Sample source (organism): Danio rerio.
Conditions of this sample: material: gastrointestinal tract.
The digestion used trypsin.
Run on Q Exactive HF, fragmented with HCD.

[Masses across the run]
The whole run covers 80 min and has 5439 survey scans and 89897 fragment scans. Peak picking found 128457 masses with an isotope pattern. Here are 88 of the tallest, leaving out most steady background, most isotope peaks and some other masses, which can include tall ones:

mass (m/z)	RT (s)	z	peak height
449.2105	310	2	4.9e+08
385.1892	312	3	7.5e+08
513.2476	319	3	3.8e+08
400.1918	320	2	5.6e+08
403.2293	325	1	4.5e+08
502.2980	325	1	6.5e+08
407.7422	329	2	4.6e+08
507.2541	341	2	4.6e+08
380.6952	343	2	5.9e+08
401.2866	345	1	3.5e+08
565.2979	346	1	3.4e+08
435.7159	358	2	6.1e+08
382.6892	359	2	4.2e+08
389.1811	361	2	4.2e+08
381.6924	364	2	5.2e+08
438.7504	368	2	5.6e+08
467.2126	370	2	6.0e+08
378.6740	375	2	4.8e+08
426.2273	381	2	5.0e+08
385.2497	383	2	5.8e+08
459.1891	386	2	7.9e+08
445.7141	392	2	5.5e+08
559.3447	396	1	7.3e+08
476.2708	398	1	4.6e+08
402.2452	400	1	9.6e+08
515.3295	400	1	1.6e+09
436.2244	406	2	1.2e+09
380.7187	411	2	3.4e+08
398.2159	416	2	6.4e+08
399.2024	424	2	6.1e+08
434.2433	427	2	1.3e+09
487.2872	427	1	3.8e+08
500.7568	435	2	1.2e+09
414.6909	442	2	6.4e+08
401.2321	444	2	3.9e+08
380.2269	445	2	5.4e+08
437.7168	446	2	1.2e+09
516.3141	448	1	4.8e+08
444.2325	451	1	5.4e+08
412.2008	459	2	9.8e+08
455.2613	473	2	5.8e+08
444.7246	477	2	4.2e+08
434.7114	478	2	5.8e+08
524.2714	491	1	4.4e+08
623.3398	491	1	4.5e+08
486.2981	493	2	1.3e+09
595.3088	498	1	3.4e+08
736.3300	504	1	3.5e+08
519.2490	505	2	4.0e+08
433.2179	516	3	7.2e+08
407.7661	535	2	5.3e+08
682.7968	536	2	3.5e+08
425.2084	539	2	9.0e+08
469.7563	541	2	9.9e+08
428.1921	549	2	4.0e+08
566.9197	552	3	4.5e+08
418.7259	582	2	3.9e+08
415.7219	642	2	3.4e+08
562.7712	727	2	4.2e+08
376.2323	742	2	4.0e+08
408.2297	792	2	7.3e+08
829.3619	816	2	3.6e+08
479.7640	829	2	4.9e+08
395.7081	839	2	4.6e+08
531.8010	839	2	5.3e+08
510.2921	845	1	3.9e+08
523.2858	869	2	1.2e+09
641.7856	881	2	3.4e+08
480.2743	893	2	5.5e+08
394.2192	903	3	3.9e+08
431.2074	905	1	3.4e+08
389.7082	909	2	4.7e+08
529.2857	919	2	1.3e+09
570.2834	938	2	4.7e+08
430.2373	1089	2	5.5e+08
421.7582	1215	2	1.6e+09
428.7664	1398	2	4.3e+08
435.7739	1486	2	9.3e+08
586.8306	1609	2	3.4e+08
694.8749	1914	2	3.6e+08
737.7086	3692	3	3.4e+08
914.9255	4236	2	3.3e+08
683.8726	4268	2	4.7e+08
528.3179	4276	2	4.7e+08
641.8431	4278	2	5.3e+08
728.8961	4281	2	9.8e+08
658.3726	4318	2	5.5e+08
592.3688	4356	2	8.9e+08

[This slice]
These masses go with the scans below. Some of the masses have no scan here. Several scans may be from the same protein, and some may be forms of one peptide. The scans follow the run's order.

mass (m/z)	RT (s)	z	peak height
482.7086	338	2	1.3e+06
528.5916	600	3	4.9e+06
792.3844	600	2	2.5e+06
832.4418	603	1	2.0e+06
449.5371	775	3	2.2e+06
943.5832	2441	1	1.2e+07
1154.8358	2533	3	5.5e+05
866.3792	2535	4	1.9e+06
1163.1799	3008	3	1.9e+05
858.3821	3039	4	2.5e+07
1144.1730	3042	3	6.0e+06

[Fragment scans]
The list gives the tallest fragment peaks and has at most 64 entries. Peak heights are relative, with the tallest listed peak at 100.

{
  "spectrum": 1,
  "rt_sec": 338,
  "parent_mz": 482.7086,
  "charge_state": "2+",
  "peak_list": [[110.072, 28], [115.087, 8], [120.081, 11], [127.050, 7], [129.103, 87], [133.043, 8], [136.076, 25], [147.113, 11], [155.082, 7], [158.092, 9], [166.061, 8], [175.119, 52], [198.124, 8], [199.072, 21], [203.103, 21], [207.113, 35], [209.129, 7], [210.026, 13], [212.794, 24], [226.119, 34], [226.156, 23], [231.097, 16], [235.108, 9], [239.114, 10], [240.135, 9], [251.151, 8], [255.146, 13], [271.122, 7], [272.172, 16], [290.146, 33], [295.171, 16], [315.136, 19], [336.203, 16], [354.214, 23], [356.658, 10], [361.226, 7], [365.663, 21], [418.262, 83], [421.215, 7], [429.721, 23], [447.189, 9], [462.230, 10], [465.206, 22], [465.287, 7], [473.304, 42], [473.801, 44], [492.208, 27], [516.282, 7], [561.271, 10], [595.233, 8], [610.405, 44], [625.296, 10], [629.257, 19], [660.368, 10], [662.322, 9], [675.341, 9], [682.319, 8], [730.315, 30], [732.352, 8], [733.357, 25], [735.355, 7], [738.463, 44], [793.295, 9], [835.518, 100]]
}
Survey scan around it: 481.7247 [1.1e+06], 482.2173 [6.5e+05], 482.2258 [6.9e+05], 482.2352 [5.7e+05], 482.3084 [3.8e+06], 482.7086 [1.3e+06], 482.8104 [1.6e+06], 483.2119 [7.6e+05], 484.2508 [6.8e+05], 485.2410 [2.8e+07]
Interpreted peaks: 175.119 is y1, 290.146 is y2, 492.208 is y4, 629.257 is y5, 315.136 is y5++, 730.315 is y6, 365.663 is y6++, 447.189 is y7++, 235.108 is b2, 158.092 is y1-NH3, 356.658 is y6-H2O++, 207.113 is a2, 110.072 is Imm-H, 136.076 is Imm-Y
Candidate peptides:
* AYTHSDDR (very high)
Source protein: Carboxypeptidase A1 (cpa1, Q4VBJ2)

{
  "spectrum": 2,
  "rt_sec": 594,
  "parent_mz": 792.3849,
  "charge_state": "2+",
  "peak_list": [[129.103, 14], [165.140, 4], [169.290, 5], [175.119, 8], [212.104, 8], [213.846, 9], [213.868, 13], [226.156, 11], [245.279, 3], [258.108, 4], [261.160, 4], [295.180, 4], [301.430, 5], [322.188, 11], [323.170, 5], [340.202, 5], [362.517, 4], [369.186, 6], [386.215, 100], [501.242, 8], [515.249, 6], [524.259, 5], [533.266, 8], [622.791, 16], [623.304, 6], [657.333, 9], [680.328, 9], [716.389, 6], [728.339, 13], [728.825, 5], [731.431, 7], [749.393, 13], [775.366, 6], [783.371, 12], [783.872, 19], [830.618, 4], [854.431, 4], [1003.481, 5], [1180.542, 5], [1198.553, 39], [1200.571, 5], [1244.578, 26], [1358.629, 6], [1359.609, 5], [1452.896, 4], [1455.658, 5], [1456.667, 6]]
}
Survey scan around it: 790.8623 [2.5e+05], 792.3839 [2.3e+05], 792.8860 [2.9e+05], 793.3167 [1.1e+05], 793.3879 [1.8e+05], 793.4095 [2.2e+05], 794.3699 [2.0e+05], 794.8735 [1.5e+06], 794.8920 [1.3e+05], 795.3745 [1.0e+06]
Interpreted peaks: 175.119 is y1, 386.215 is y3, 501.242 is y4, 657.333 is y6, 1003.481 is y9, 1244.578 is y12, 622.791 is y12++, 1358.629 is y13, 1455.658 is y14, 728.339 is y14++, 226.156 is b2, 340.202 is b3, 1198.553 is b12, 369.186 is y3-NH3, 322.188 is b3-H2O, 323.170 is b3-NH3, 533.266 is b11-H2O++, 1180.542 is b12-H2O, 783.371 is prec-H2O++, 783.872 is prec-NH3++, 212.104 is int PN, 1456.667 is y14 isotope
Candidate peptides:
* KPNPGSSC(+57.02)VGVDPNR (very high)
Source protein: Carboxypeptidase A1 (cpa1, Q4VBJ2)

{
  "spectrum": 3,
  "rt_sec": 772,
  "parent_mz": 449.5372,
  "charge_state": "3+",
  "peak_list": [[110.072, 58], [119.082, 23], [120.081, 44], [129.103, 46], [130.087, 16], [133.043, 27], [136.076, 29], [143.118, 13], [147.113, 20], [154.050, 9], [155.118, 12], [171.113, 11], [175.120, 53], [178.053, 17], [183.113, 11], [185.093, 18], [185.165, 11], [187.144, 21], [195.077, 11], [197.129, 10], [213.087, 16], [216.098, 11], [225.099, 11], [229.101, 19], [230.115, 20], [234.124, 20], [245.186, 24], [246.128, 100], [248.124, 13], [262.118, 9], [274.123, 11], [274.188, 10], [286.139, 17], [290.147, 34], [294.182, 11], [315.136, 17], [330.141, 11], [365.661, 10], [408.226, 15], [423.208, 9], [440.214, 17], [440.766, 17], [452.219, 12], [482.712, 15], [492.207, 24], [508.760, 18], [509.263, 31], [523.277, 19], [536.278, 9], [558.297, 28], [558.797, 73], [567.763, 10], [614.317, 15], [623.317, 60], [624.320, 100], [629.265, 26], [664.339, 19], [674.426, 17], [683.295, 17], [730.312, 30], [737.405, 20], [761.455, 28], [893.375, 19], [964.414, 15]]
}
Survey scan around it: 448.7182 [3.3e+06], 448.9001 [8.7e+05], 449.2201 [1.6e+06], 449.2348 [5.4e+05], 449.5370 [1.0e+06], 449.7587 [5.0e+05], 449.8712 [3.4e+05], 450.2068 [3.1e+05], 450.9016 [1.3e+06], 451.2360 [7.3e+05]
Compared with scan 1, this peptide measures about 382.19 Da heavier. Recurring here: that scan's y1, y2, y4, y5, y5++, y6 and y6++.
Interpreted peaks: 175.120 is y1, 290.147 is y2, 492.207 is y4, 629.265 is y5, 315.136 is y5++, 730.312 is y6, 365.661 is y6++, 893.375 is y7, 964.414 is y8, 482.712 is y8++, 567.763 is y10++, 213.087 is b2, 195.077 is b2-H2O, 185.093 is a2, 286.139 is int DGL, 110.072 is Imm-H, 136.076 is Imm-Y
Candidate peptides:
* PDGLAYTHSDDR (very high)
Source protein: Carboxypeptidase A1 (cpa1, Q4VBJ2)

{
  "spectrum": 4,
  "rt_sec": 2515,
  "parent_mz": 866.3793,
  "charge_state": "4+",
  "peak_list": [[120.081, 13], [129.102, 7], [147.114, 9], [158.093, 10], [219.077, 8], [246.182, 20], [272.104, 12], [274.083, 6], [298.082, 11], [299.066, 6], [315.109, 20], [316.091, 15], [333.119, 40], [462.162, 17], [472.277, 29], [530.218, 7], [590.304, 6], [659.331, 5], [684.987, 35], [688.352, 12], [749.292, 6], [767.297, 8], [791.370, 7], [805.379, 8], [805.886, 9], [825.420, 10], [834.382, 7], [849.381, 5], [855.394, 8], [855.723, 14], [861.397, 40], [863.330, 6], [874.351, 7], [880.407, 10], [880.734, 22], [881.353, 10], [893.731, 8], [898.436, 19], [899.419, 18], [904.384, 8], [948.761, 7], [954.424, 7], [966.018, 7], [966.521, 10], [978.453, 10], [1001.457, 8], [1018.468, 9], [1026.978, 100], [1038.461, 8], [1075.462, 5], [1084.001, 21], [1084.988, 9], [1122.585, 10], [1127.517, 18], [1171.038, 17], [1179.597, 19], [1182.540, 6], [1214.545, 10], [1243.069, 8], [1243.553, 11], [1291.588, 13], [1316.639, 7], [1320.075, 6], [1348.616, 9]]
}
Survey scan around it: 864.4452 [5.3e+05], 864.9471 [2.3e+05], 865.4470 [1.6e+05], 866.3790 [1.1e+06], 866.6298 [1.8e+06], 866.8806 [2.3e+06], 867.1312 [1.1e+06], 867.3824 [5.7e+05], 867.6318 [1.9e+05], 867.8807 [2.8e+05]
Interpreted peaks: 147.114 is y1, 246.182 is y2, 472.277 is y4, 688.352 is y6, 825.420 is y7, 1122.585 is y10, 1179.597 is y11, 590.304 is y11++, 898.436 is y16++, 978.453 is y17++, 1026.978 is y18++, 684.987 is y18+++, 1084.001 is y19++, 1127.517 is y20++, 1171.038 is y21++, 1214.545 is y22++, 1243.069 is y23++, 1291.588 is y24++, 861.397 is y24+++, 1320.075 is y25++, 880.407 is y25+++, 1348.616 is y26++, 899.419 is y26+++, 333.119 is b2, 462.162 is b3, 767.297 is b6, 881.353 is b8, 129.102 is y1-H2O, 1018.468 is y18-NH3++, 315.109 is b2-H2O, 316.091 is b2-NH3, 749.292 is b6-H2O, 863.330 is b8-H2O, 530.218 is int PGSSSN, 120.081 is Imm-F, 880.734 is y25+++ isotope
Candidate peptides:
* NW(+31.99)ETGFGGPGSSSNPC(+57.02)SQTYHGPSIHSEPEVK (high)
Source protein: Carboxypeptidase A1 (cpa1, Q4VBJ2)

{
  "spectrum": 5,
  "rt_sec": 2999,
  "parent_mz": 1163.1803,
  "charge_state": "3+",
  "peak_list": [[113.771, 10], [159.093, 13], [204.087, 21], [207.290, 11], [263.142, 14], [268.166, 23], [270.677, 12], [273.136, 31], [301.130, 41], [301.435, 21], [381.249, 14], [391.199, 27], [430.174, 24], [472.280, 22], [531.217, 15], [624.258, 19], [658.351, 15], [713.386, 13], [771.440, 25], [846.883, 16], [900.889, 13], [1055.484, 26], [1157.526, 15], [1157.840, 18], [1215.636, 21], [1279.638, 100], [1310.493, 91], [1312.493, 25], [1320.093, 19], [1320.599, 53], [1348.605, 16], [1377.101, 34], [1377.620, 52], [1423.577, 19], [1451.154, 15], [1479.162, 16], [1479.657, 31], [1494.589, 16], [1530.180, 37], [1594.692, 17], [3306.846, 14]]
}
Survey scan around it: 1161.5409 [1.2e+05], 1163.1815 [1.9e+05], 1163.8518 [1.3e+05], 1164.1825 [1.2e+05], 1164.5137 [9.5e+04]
Interpreted peaks: 472.280 is y4, 658.351 is y5, 1055.484 is y18++, 1320.093 is y24++, 1348.605 is y25++, 1377.101 is y26++, 1479.162 is y28++, 301.130 is b2, 430.174 is b3, 531.217 is b4, 273.136 is a2, 1157.526 is prec-NH3+++, 159.093 is Imm-W, 1320.599 is y24++ isotope, 1479.657 is y28++ isotope
Candidate peptides:
* NWETGFGGPGSSSNPC(+57.02)SQTYHGPSIHSE(+57.02)PEVK (very low)
* NWETGFGGPGSSSNPC(+57.02)SQTYHGPSIH(+57.02)SEPEVK (very low)
* NWETGFGGPGSSSNPC(+57.02)SQTYH(+57.02)GPSIHSEPEVK (very low)
Source protein: Carboxypeptidase A1 (cpa1, Q4VBJ2), if the peptide is right

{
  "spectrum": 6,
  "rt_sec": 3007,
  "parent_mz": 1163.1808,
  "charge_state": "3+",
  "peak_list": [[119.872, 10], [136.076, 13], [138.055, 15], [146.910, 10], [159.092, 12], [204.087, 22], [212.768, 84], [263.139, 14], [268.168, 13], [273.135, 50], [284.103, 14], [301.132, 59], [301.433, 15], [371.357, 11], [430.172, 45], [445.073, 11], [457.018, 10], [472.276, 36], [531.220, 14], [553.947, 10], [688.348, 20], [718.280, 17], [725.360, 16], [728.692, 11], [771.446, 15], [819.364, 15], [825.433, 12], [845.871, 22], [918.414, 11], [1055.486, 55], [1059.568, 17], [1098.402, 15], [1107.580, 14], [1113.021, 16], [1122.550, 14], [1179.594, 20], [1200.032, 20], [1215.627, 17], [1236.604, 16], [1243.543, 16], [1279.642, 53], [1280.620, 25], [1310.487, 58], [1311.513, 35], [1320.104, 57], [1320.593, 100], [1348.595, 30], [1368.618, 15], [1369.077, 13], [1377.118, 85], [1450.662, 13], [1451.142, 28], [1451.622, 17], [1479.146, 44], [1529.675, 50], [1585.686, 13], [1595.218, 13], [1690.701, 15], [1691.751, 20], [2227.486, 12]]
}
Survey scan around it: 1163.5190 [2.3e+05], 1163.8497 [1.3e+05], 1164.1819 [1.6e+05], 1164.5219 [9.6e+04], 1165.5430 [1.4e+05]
Interpreted peaks: 472.276 is y4, 688.348 is y6, 1179.594 is y10, 1236.604 is y11, 1055.486 is y18++, 1320.104 is y24++, 1348.595 is y25++, 1377.118 is y26++, 1450.662 is y27++, 1479.146 is y28++, 1529.675 is y29++, 301.132 is b2, 430.172 is b3, 531.220 is b4, 918.414 is y16-NH3++, 1368.618 is y26-NH3++, 1585.686 is y30-NH3++, 284.103 is b2-NH3, 718.280 is b6-NH3, 273.135 is a2, 136.076 is Imm-Y, 159.092 is Imm-W
Candidate peptides:
* NWETGFGGPGSSSNPC(+57.02)SQTYHGPSIH(+57.02)SEPEVK (very low)
* NWETGFGGPGSSSNPC(+57.02)SQTYH(+57.02)GPSIHSEPEVK (very low)
Source protein: Carboxypeptidase A1 (cpa1, Q4VBJ2), if the peptide is right

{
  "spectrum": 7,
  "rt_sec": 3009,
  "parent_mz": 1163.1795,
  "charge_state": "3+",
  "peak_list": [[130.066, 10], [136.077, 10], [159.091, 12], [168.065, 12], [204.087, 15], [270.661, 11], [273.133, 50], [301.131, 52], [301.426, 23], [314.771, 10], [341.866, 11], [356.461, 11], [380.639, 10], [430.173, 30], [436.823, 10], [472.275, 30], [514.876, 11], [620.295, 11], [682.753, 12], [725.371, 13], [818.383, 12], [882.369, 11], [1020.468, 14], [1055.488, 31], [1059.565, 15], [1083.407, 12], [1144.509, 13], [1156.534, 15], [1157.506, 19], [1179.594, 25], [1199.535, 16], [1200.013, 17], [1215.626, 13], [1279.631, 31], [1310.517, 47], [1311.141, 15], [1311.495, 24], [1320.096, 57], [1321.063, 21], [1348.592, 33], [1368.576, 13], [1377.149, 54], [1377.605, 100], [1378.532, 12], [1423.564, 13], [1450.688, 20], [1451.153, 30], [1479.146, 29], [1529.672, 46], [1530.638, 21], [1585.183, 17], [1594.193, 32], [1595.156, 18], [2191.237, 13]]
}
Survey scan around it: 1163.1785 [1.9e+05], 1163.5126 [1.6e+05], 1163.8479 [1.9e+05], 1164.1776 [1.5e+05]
Interpreted peaks: 472.275 is y4, 1179.594 is y11, 1055.488 is y18++, 1199.535 is y21++, 1320.096 is y24++, 1348.592 is y25++, 1479.146 is y28++, 1529.672 is y29++, 1594.193 is y30++, 301.131 is b2, 430.173 is b3, 1368.576 is y26-NH3++, 1585.183 is y30-H2O++, 273.133 is a2, 1157.506 is prec-NH3+++, 136.077 is Imm-Y, 159.091 is Imm-W
Candidate peptides:
* NWETGFGGPGSSSNPC(+57.02)SQTYH(+57.02)GPSIHSEPEVK (very low)
* NWETGFGGPGSSSNPC(+57.02)SQTYHGPSIH(+57.02)SEPEVK (very low)
* NWETGFGGPGSSSNPC(+57.02)SQTYHGPSIHSE(+57.02)PEVK (very low)
Source protein: Carboxypeptidase A1 (cpa1, Q4VBJ2), if the peptide is right

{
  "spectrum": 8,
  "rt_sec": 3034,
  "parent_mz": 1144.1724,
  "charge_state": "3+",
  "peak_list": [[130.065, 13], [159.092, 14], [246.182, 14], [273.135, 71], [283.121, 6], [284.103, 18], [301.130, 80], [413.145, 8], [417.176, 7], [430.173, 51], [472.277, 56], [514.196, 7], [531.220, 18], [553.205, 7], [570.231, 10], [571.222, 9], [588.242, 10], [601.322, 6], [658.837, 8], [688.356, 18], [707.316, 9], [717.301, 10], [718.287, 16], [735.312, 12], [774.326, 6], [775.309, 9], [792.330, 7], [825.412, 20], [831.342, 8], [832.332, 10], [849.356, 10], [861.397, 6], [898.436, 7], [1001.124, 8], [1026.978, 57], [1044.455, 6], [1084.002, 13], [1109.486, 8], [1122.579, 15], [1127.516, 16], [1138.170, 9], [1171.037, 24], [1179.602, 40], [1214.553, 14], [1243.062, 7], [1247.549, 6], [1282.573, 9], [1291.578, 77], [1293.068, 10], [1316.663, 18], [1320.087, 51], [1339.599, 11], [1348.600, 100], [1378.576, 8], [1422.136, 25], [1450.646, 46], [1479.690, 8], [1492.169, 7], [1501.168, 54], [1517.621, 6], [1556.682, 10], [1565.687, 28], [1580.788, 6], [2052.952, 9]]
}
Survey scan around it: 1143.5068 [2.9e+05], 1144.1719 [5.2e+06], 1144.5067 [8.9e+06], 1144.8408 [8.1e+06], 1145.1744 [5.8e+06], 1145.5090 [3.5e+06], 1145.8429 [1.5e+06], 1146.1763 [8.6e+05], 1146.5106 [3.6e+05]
Relative to scan 4, the neutral mass is about 31.99 Da lighter. Shared peaks include scan 4's y19++, y20++, y21++, y22++, y23++, y24++, y25++ and y26++. Moved by the same mass: scan 4's b2 to 301.130, b3 to 430.173, b6 to 735.312, b8 to 849.356.
Interpreted peaks: 246.182 is y2, 472.277 is y4, 601.322 is y5, 688.356 is y6, 825.412 is y7, 1122.579 is y10, 1179.602 is y11, 1316.663 is y12, 658.837 is y12++, 1580.788 is y14, 898.436 is y16++, 2052.952 is y18, 1026.978 is y18++, 1084.002 is y19++, 1127.516 is y20++, 1171.037 is y21++, 1214.553 is y22++, 1243.062 is y23++, 1291.578 is y24++, 1320.087 is y25++, 1348.600 is y26++, 1422.136 is y27++, 1450.646 is y28++, 1501.168 is y29++, 1001.124 is y29+++, 1565.687 is y30++, 301.130 is b2, 430.173 is b3, 531.220 is b4, 588.242 is b5, 735.312 is b6, 792.330 is b7, 849.356 is b8, 1378.576 is b14, 1282.573 is y24-H2O++, 1339.599 is y26-H2O++, 1492.169 is y29-H2O++, 1556.682 is y30-H2O++, 283.121 is b2-H2O, 284.103 is b2-NH3, 413.145 is b3-NH3, 514.196 is b4-NH3, 570.231 is b5-H2O, 571.222 is b5-NH3, 717.301 is b6-H2O, 718.287 is b6-NH3, 774.326 is b7-H2O, 775.309 is b7-NH3, 831.342 is b8-H2O, 832.332 is b8-NH3, 273.135 is a2, 707.316 is a6, 1138.170 is prec-H2O+++, 417.176 is int WET, 159.092 is Imm-W
Candidate peptides:
* NWETGFGGPGSSSNPC(+57.02)SQTYHGPSIHSEPEVK (very high)
Source protein: Carboxypeptidase A1 (cpa1, Q4VBJ2)

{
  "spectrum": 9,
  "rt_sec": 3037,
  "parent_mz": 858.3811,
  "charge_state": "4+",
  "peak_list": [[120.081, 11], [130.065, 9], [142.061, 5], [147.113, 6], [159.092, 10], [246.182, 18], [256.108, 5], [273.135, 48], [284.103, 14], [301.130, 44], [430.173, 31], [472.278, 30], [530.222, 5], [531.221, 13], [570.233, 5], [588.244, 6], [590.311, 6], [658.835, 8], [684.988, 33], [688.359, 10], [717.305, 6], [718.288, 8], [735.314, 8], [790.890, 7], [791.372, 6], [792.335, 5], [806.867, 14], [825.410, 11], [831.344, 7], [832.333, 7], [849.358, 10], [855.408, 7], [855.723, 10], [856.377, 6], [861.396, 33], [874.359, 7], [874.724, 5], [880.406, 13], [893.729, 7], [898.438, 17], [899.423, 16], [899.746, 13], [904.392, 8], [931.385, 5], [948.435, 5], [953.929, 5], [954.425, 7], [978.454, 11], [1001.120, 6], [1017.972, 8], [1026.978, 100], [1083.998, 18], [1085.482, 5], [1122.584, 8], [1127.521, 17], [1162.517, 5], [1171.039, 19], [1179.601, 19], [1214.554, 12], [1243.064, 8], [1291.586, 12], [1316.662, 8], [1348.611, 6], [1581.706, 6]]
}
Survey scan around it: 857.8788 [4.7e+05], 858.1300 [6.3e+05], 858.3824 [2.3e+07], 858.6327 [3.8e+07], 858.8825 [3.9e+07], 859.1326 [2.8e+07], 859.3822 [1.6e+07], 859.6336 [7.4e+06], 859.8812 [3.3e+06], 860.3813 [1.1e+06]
The same neutral mass as scan 8, in a different charge state and at about the same time. The peaks in common include that scan's y19++, y20++, y21++, y22++, y23++, y24++, y26++ and y29+++.
Interpreted peaks: 147.113 is y1, 246.182 is y2, 472.278 is y4, 688.359 is y6, 825.410 is y7, 1122.584 is y10, 1179.601 is y11, 590.311 is y11++, 1316.662 is y12, 658.835 is y12++, 790.890 is y14++, 898.438 is y16++, 978.454 is y17++, 1026.978 is y18++, 684.988 is y18+++, 1083.998 is y19++, 1127.521 is y20++, 1171.039 is y21++, 1214.554 is y22++, 1243.064 is y23++, 1291.586 is y24++, 861.396 is y24+++, 880.406 is y25+++, 1348.611 is y26++, 948.435 is y27+++, 1001.120 is y29+++, 301.130 is b2, 430.173 is b3, 531.221 is b4, 588.244 is b5, 735.314 is b6, 792.335 is b7, 849.358 is b8, 1017.972 is y18-H2O++, 1162.517 is y21-NH3++, 284.103 is b2-NH3, 570.233 is b5-H2O, 717.305 is b6-H2O, 718.288 is b6-NH3, 831.344 is b8-H2O, 832.333 is b8-NH3, 273.135 is a2, 530.222 is int PGSSSN, 120.081 is Imm-F, 159.092 is Imm-W
Candidate peptides:
* NWETGFGGPGSSSNPC(+57.02)SQTYHGPSIHSEPEVK (very high)
Source protein: Carboxypeptidase A1 (cpa1, Q4VBJ2)

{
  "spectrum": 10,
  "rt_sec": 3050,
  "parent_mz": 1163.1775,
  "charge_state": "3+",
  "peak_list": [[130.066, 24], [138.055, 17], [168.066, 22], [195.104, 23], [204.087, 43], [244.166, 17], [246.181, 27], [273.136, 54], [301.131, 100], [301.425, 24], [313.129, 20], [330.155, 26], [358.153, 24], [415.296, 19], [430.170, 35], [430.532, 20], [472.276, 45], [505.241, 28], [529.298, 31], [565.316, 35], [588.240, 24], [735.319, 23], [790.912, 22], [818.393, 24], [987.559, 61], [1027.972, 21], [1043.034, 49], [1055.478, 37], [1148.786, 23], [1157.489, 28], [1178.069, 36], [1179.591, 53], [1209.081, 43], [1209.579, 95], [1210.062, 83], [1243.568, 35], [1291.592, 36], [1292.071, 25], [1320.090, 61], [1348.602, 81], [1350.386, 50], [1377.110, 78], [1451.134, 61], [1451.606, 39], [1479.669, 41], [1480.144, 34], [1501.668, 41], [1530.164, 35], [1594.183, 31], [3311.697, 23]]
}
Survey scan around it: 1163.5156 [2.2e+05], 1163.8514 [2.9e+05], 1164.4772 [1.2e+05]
Interpreted peaks: 246.181 is y2, 472.276 is y4, 1179.591 is y11, 1055.478 is y18++, 1320.090 is y24++, 1348.602 is y25++, 1377.110 is y26++, 1594.183 is y30++, 301.131 is b2, 430.170 is b3, 588.240 is b5, 273.136 is a2, 1157.489 is prec-NH3+++
Candidate peptides:
* NWETGFGGPGSSSNPC(+57.02)SQTYH(+57.02)GPSIHSEPEVK (very low)
* NWETGFGGPGSSSNPC(+57.02)SQTYHGPSIH(+57.02)SEPEVK (very low)
Source protein: Carboxypeptidase A1 (cpa1, Q4VBJ2), if the peptide is right

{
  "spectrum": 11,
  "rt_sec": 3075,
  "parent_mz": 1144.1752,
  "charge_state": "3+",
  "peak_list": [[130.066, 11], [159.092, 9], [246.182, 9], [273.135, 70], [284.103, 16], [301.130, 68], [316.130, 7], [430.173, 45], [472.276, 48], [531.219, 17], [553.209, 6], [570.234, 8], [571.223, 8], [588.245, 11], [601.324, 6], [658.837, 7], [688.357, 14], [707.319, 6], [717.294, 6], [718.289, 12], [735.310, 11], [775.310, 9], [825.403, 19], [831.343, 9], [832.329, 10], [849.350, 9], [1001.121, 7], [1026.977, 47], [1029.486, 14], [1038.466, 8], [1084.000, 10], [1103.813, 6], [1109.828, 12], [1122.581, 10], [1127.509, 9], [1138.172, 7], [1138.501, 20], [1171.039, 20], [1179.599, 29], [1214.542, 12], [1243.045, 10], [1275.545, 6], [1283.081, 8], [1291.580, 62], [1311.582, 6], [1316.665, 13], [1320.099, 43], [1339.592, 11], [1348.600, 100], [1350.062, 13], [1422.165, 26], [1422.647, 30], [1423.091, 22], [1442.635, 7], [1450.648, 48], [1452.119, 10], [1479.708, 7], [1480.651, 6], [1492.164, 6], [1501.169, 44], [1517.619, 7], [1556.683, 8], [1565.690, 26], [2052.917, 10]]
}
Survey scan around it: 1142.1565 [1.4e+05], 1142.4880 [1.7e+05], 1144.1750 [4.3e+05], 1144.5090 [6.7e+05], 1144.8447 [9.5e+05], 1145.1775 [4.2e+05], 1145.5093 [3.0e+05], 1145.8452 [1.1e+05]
Same precursor as scan 8. Shared peaks include scan 8's y24++, y25++, y26++, y27++, y28++, y29++, y29+++ and y30++.
Interpreted peaks: 246.182 is y2, 472.276 is y4, 601.324 is y5, 688.357 is y6, 825.403 is y7, 1122.581 is y10, 1179.599 is y11, 1316.665 is y12, 658.837 is y12++, 1479.708 is y13, 2052.917 is y18, 1026.977 is y18++, 1084.000 is y19++, 1127.509 is y20++, 1171.039 is y21++, 1214.542 is y22++, 1243.045 is y23++, 1291.580 is y24++, 1320.099 is y25++, 1348.600 is y26++, 1422.165 is y27++, 1450.648 is y28++, 1501.169 is y29++, 1001.121 is y29+++, 1565.690 is y30++, 301.130 is b2, 430.173 is b3, 531.219 is b4, 588.245 is b5, 735.310 is b6, 849.350 is b8, 1283.081 is y24-NH3++, 1311.582 is y25-NH3++, 1339.592 is y26-H2O++, 1492.164 is y29-H2O++, 1556.683 is y30-H2O++, 284.103 is b2-NH3, 570.234 is b5-H2O, 571.223 is b5-NH3, 717.294 is b6-H2O, 718.289 is b6-NH3, 775.310 is b7-NH3, 831.343 is b8-H2O, 832.329 is b8-NH3, 273.135 is a2, 707.319 is a6, 1138.172 is prec-H2O+++, 1138.501 is prec-NH3+++, 316.130 is int WE, 159.092 is Imm-W
Candidate peptides:
* NWETGFGGPGSSSNPC(+57.02)SQTYHGPSIHSEPEVK (very high)
Source protein: Carboxypeptidase A1 (cpa1, Q4VBJ2)

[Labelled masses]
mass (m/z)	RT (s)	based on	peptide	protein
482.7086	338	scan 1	AYTHSDDR	cpa1
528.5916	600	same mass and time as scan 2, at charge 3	KPNPGSSC(+57.02)VGVDPNR	cpa1
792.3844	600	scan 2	KPNPGSSC(+57.02)VGVDPNR	cpa1
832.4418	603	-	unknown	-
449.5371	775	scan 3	PDGLAYTHSDDR	cpa1
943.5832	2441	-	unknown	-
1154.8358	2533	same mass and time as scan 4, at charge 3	NW(+31.99)ETGFGGPGSSSNPC(+57.02)SQTYHGPSIHSEPEVK	cpa1
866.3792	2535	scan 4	NW(+31.99)ETGFGGPGSSSNPC(+57.02)SQTYHGPSIHSEPEVK	cpa1
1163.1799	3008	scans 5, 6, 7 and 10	NWETGFGGPGSSSNPC(+57.02)SQTYHGPSIH(+57.02)SEPEVK (only a guess)	cpa1, if the peptide is right
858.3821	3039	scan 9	NWETGFGGPGSSSNPC(+57.02)SQTYHGPSIHSEPEVK	cpa1
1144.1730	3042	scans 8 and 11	NWETGFGGPGSSSNPC(+57.02)SQTYHGPSIHSEPEVK	cpa1

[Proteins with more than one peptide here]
- Scans 1, 2, 3, 4, 8, 9 and 11: 4 peptides of Carboxypeptidase A1 (cpa1, Q4VBJ2). These scans cover residues 222-233 and 240-286 of its 418 residues. Scans 5, 6, 7 and 10 may belong here too.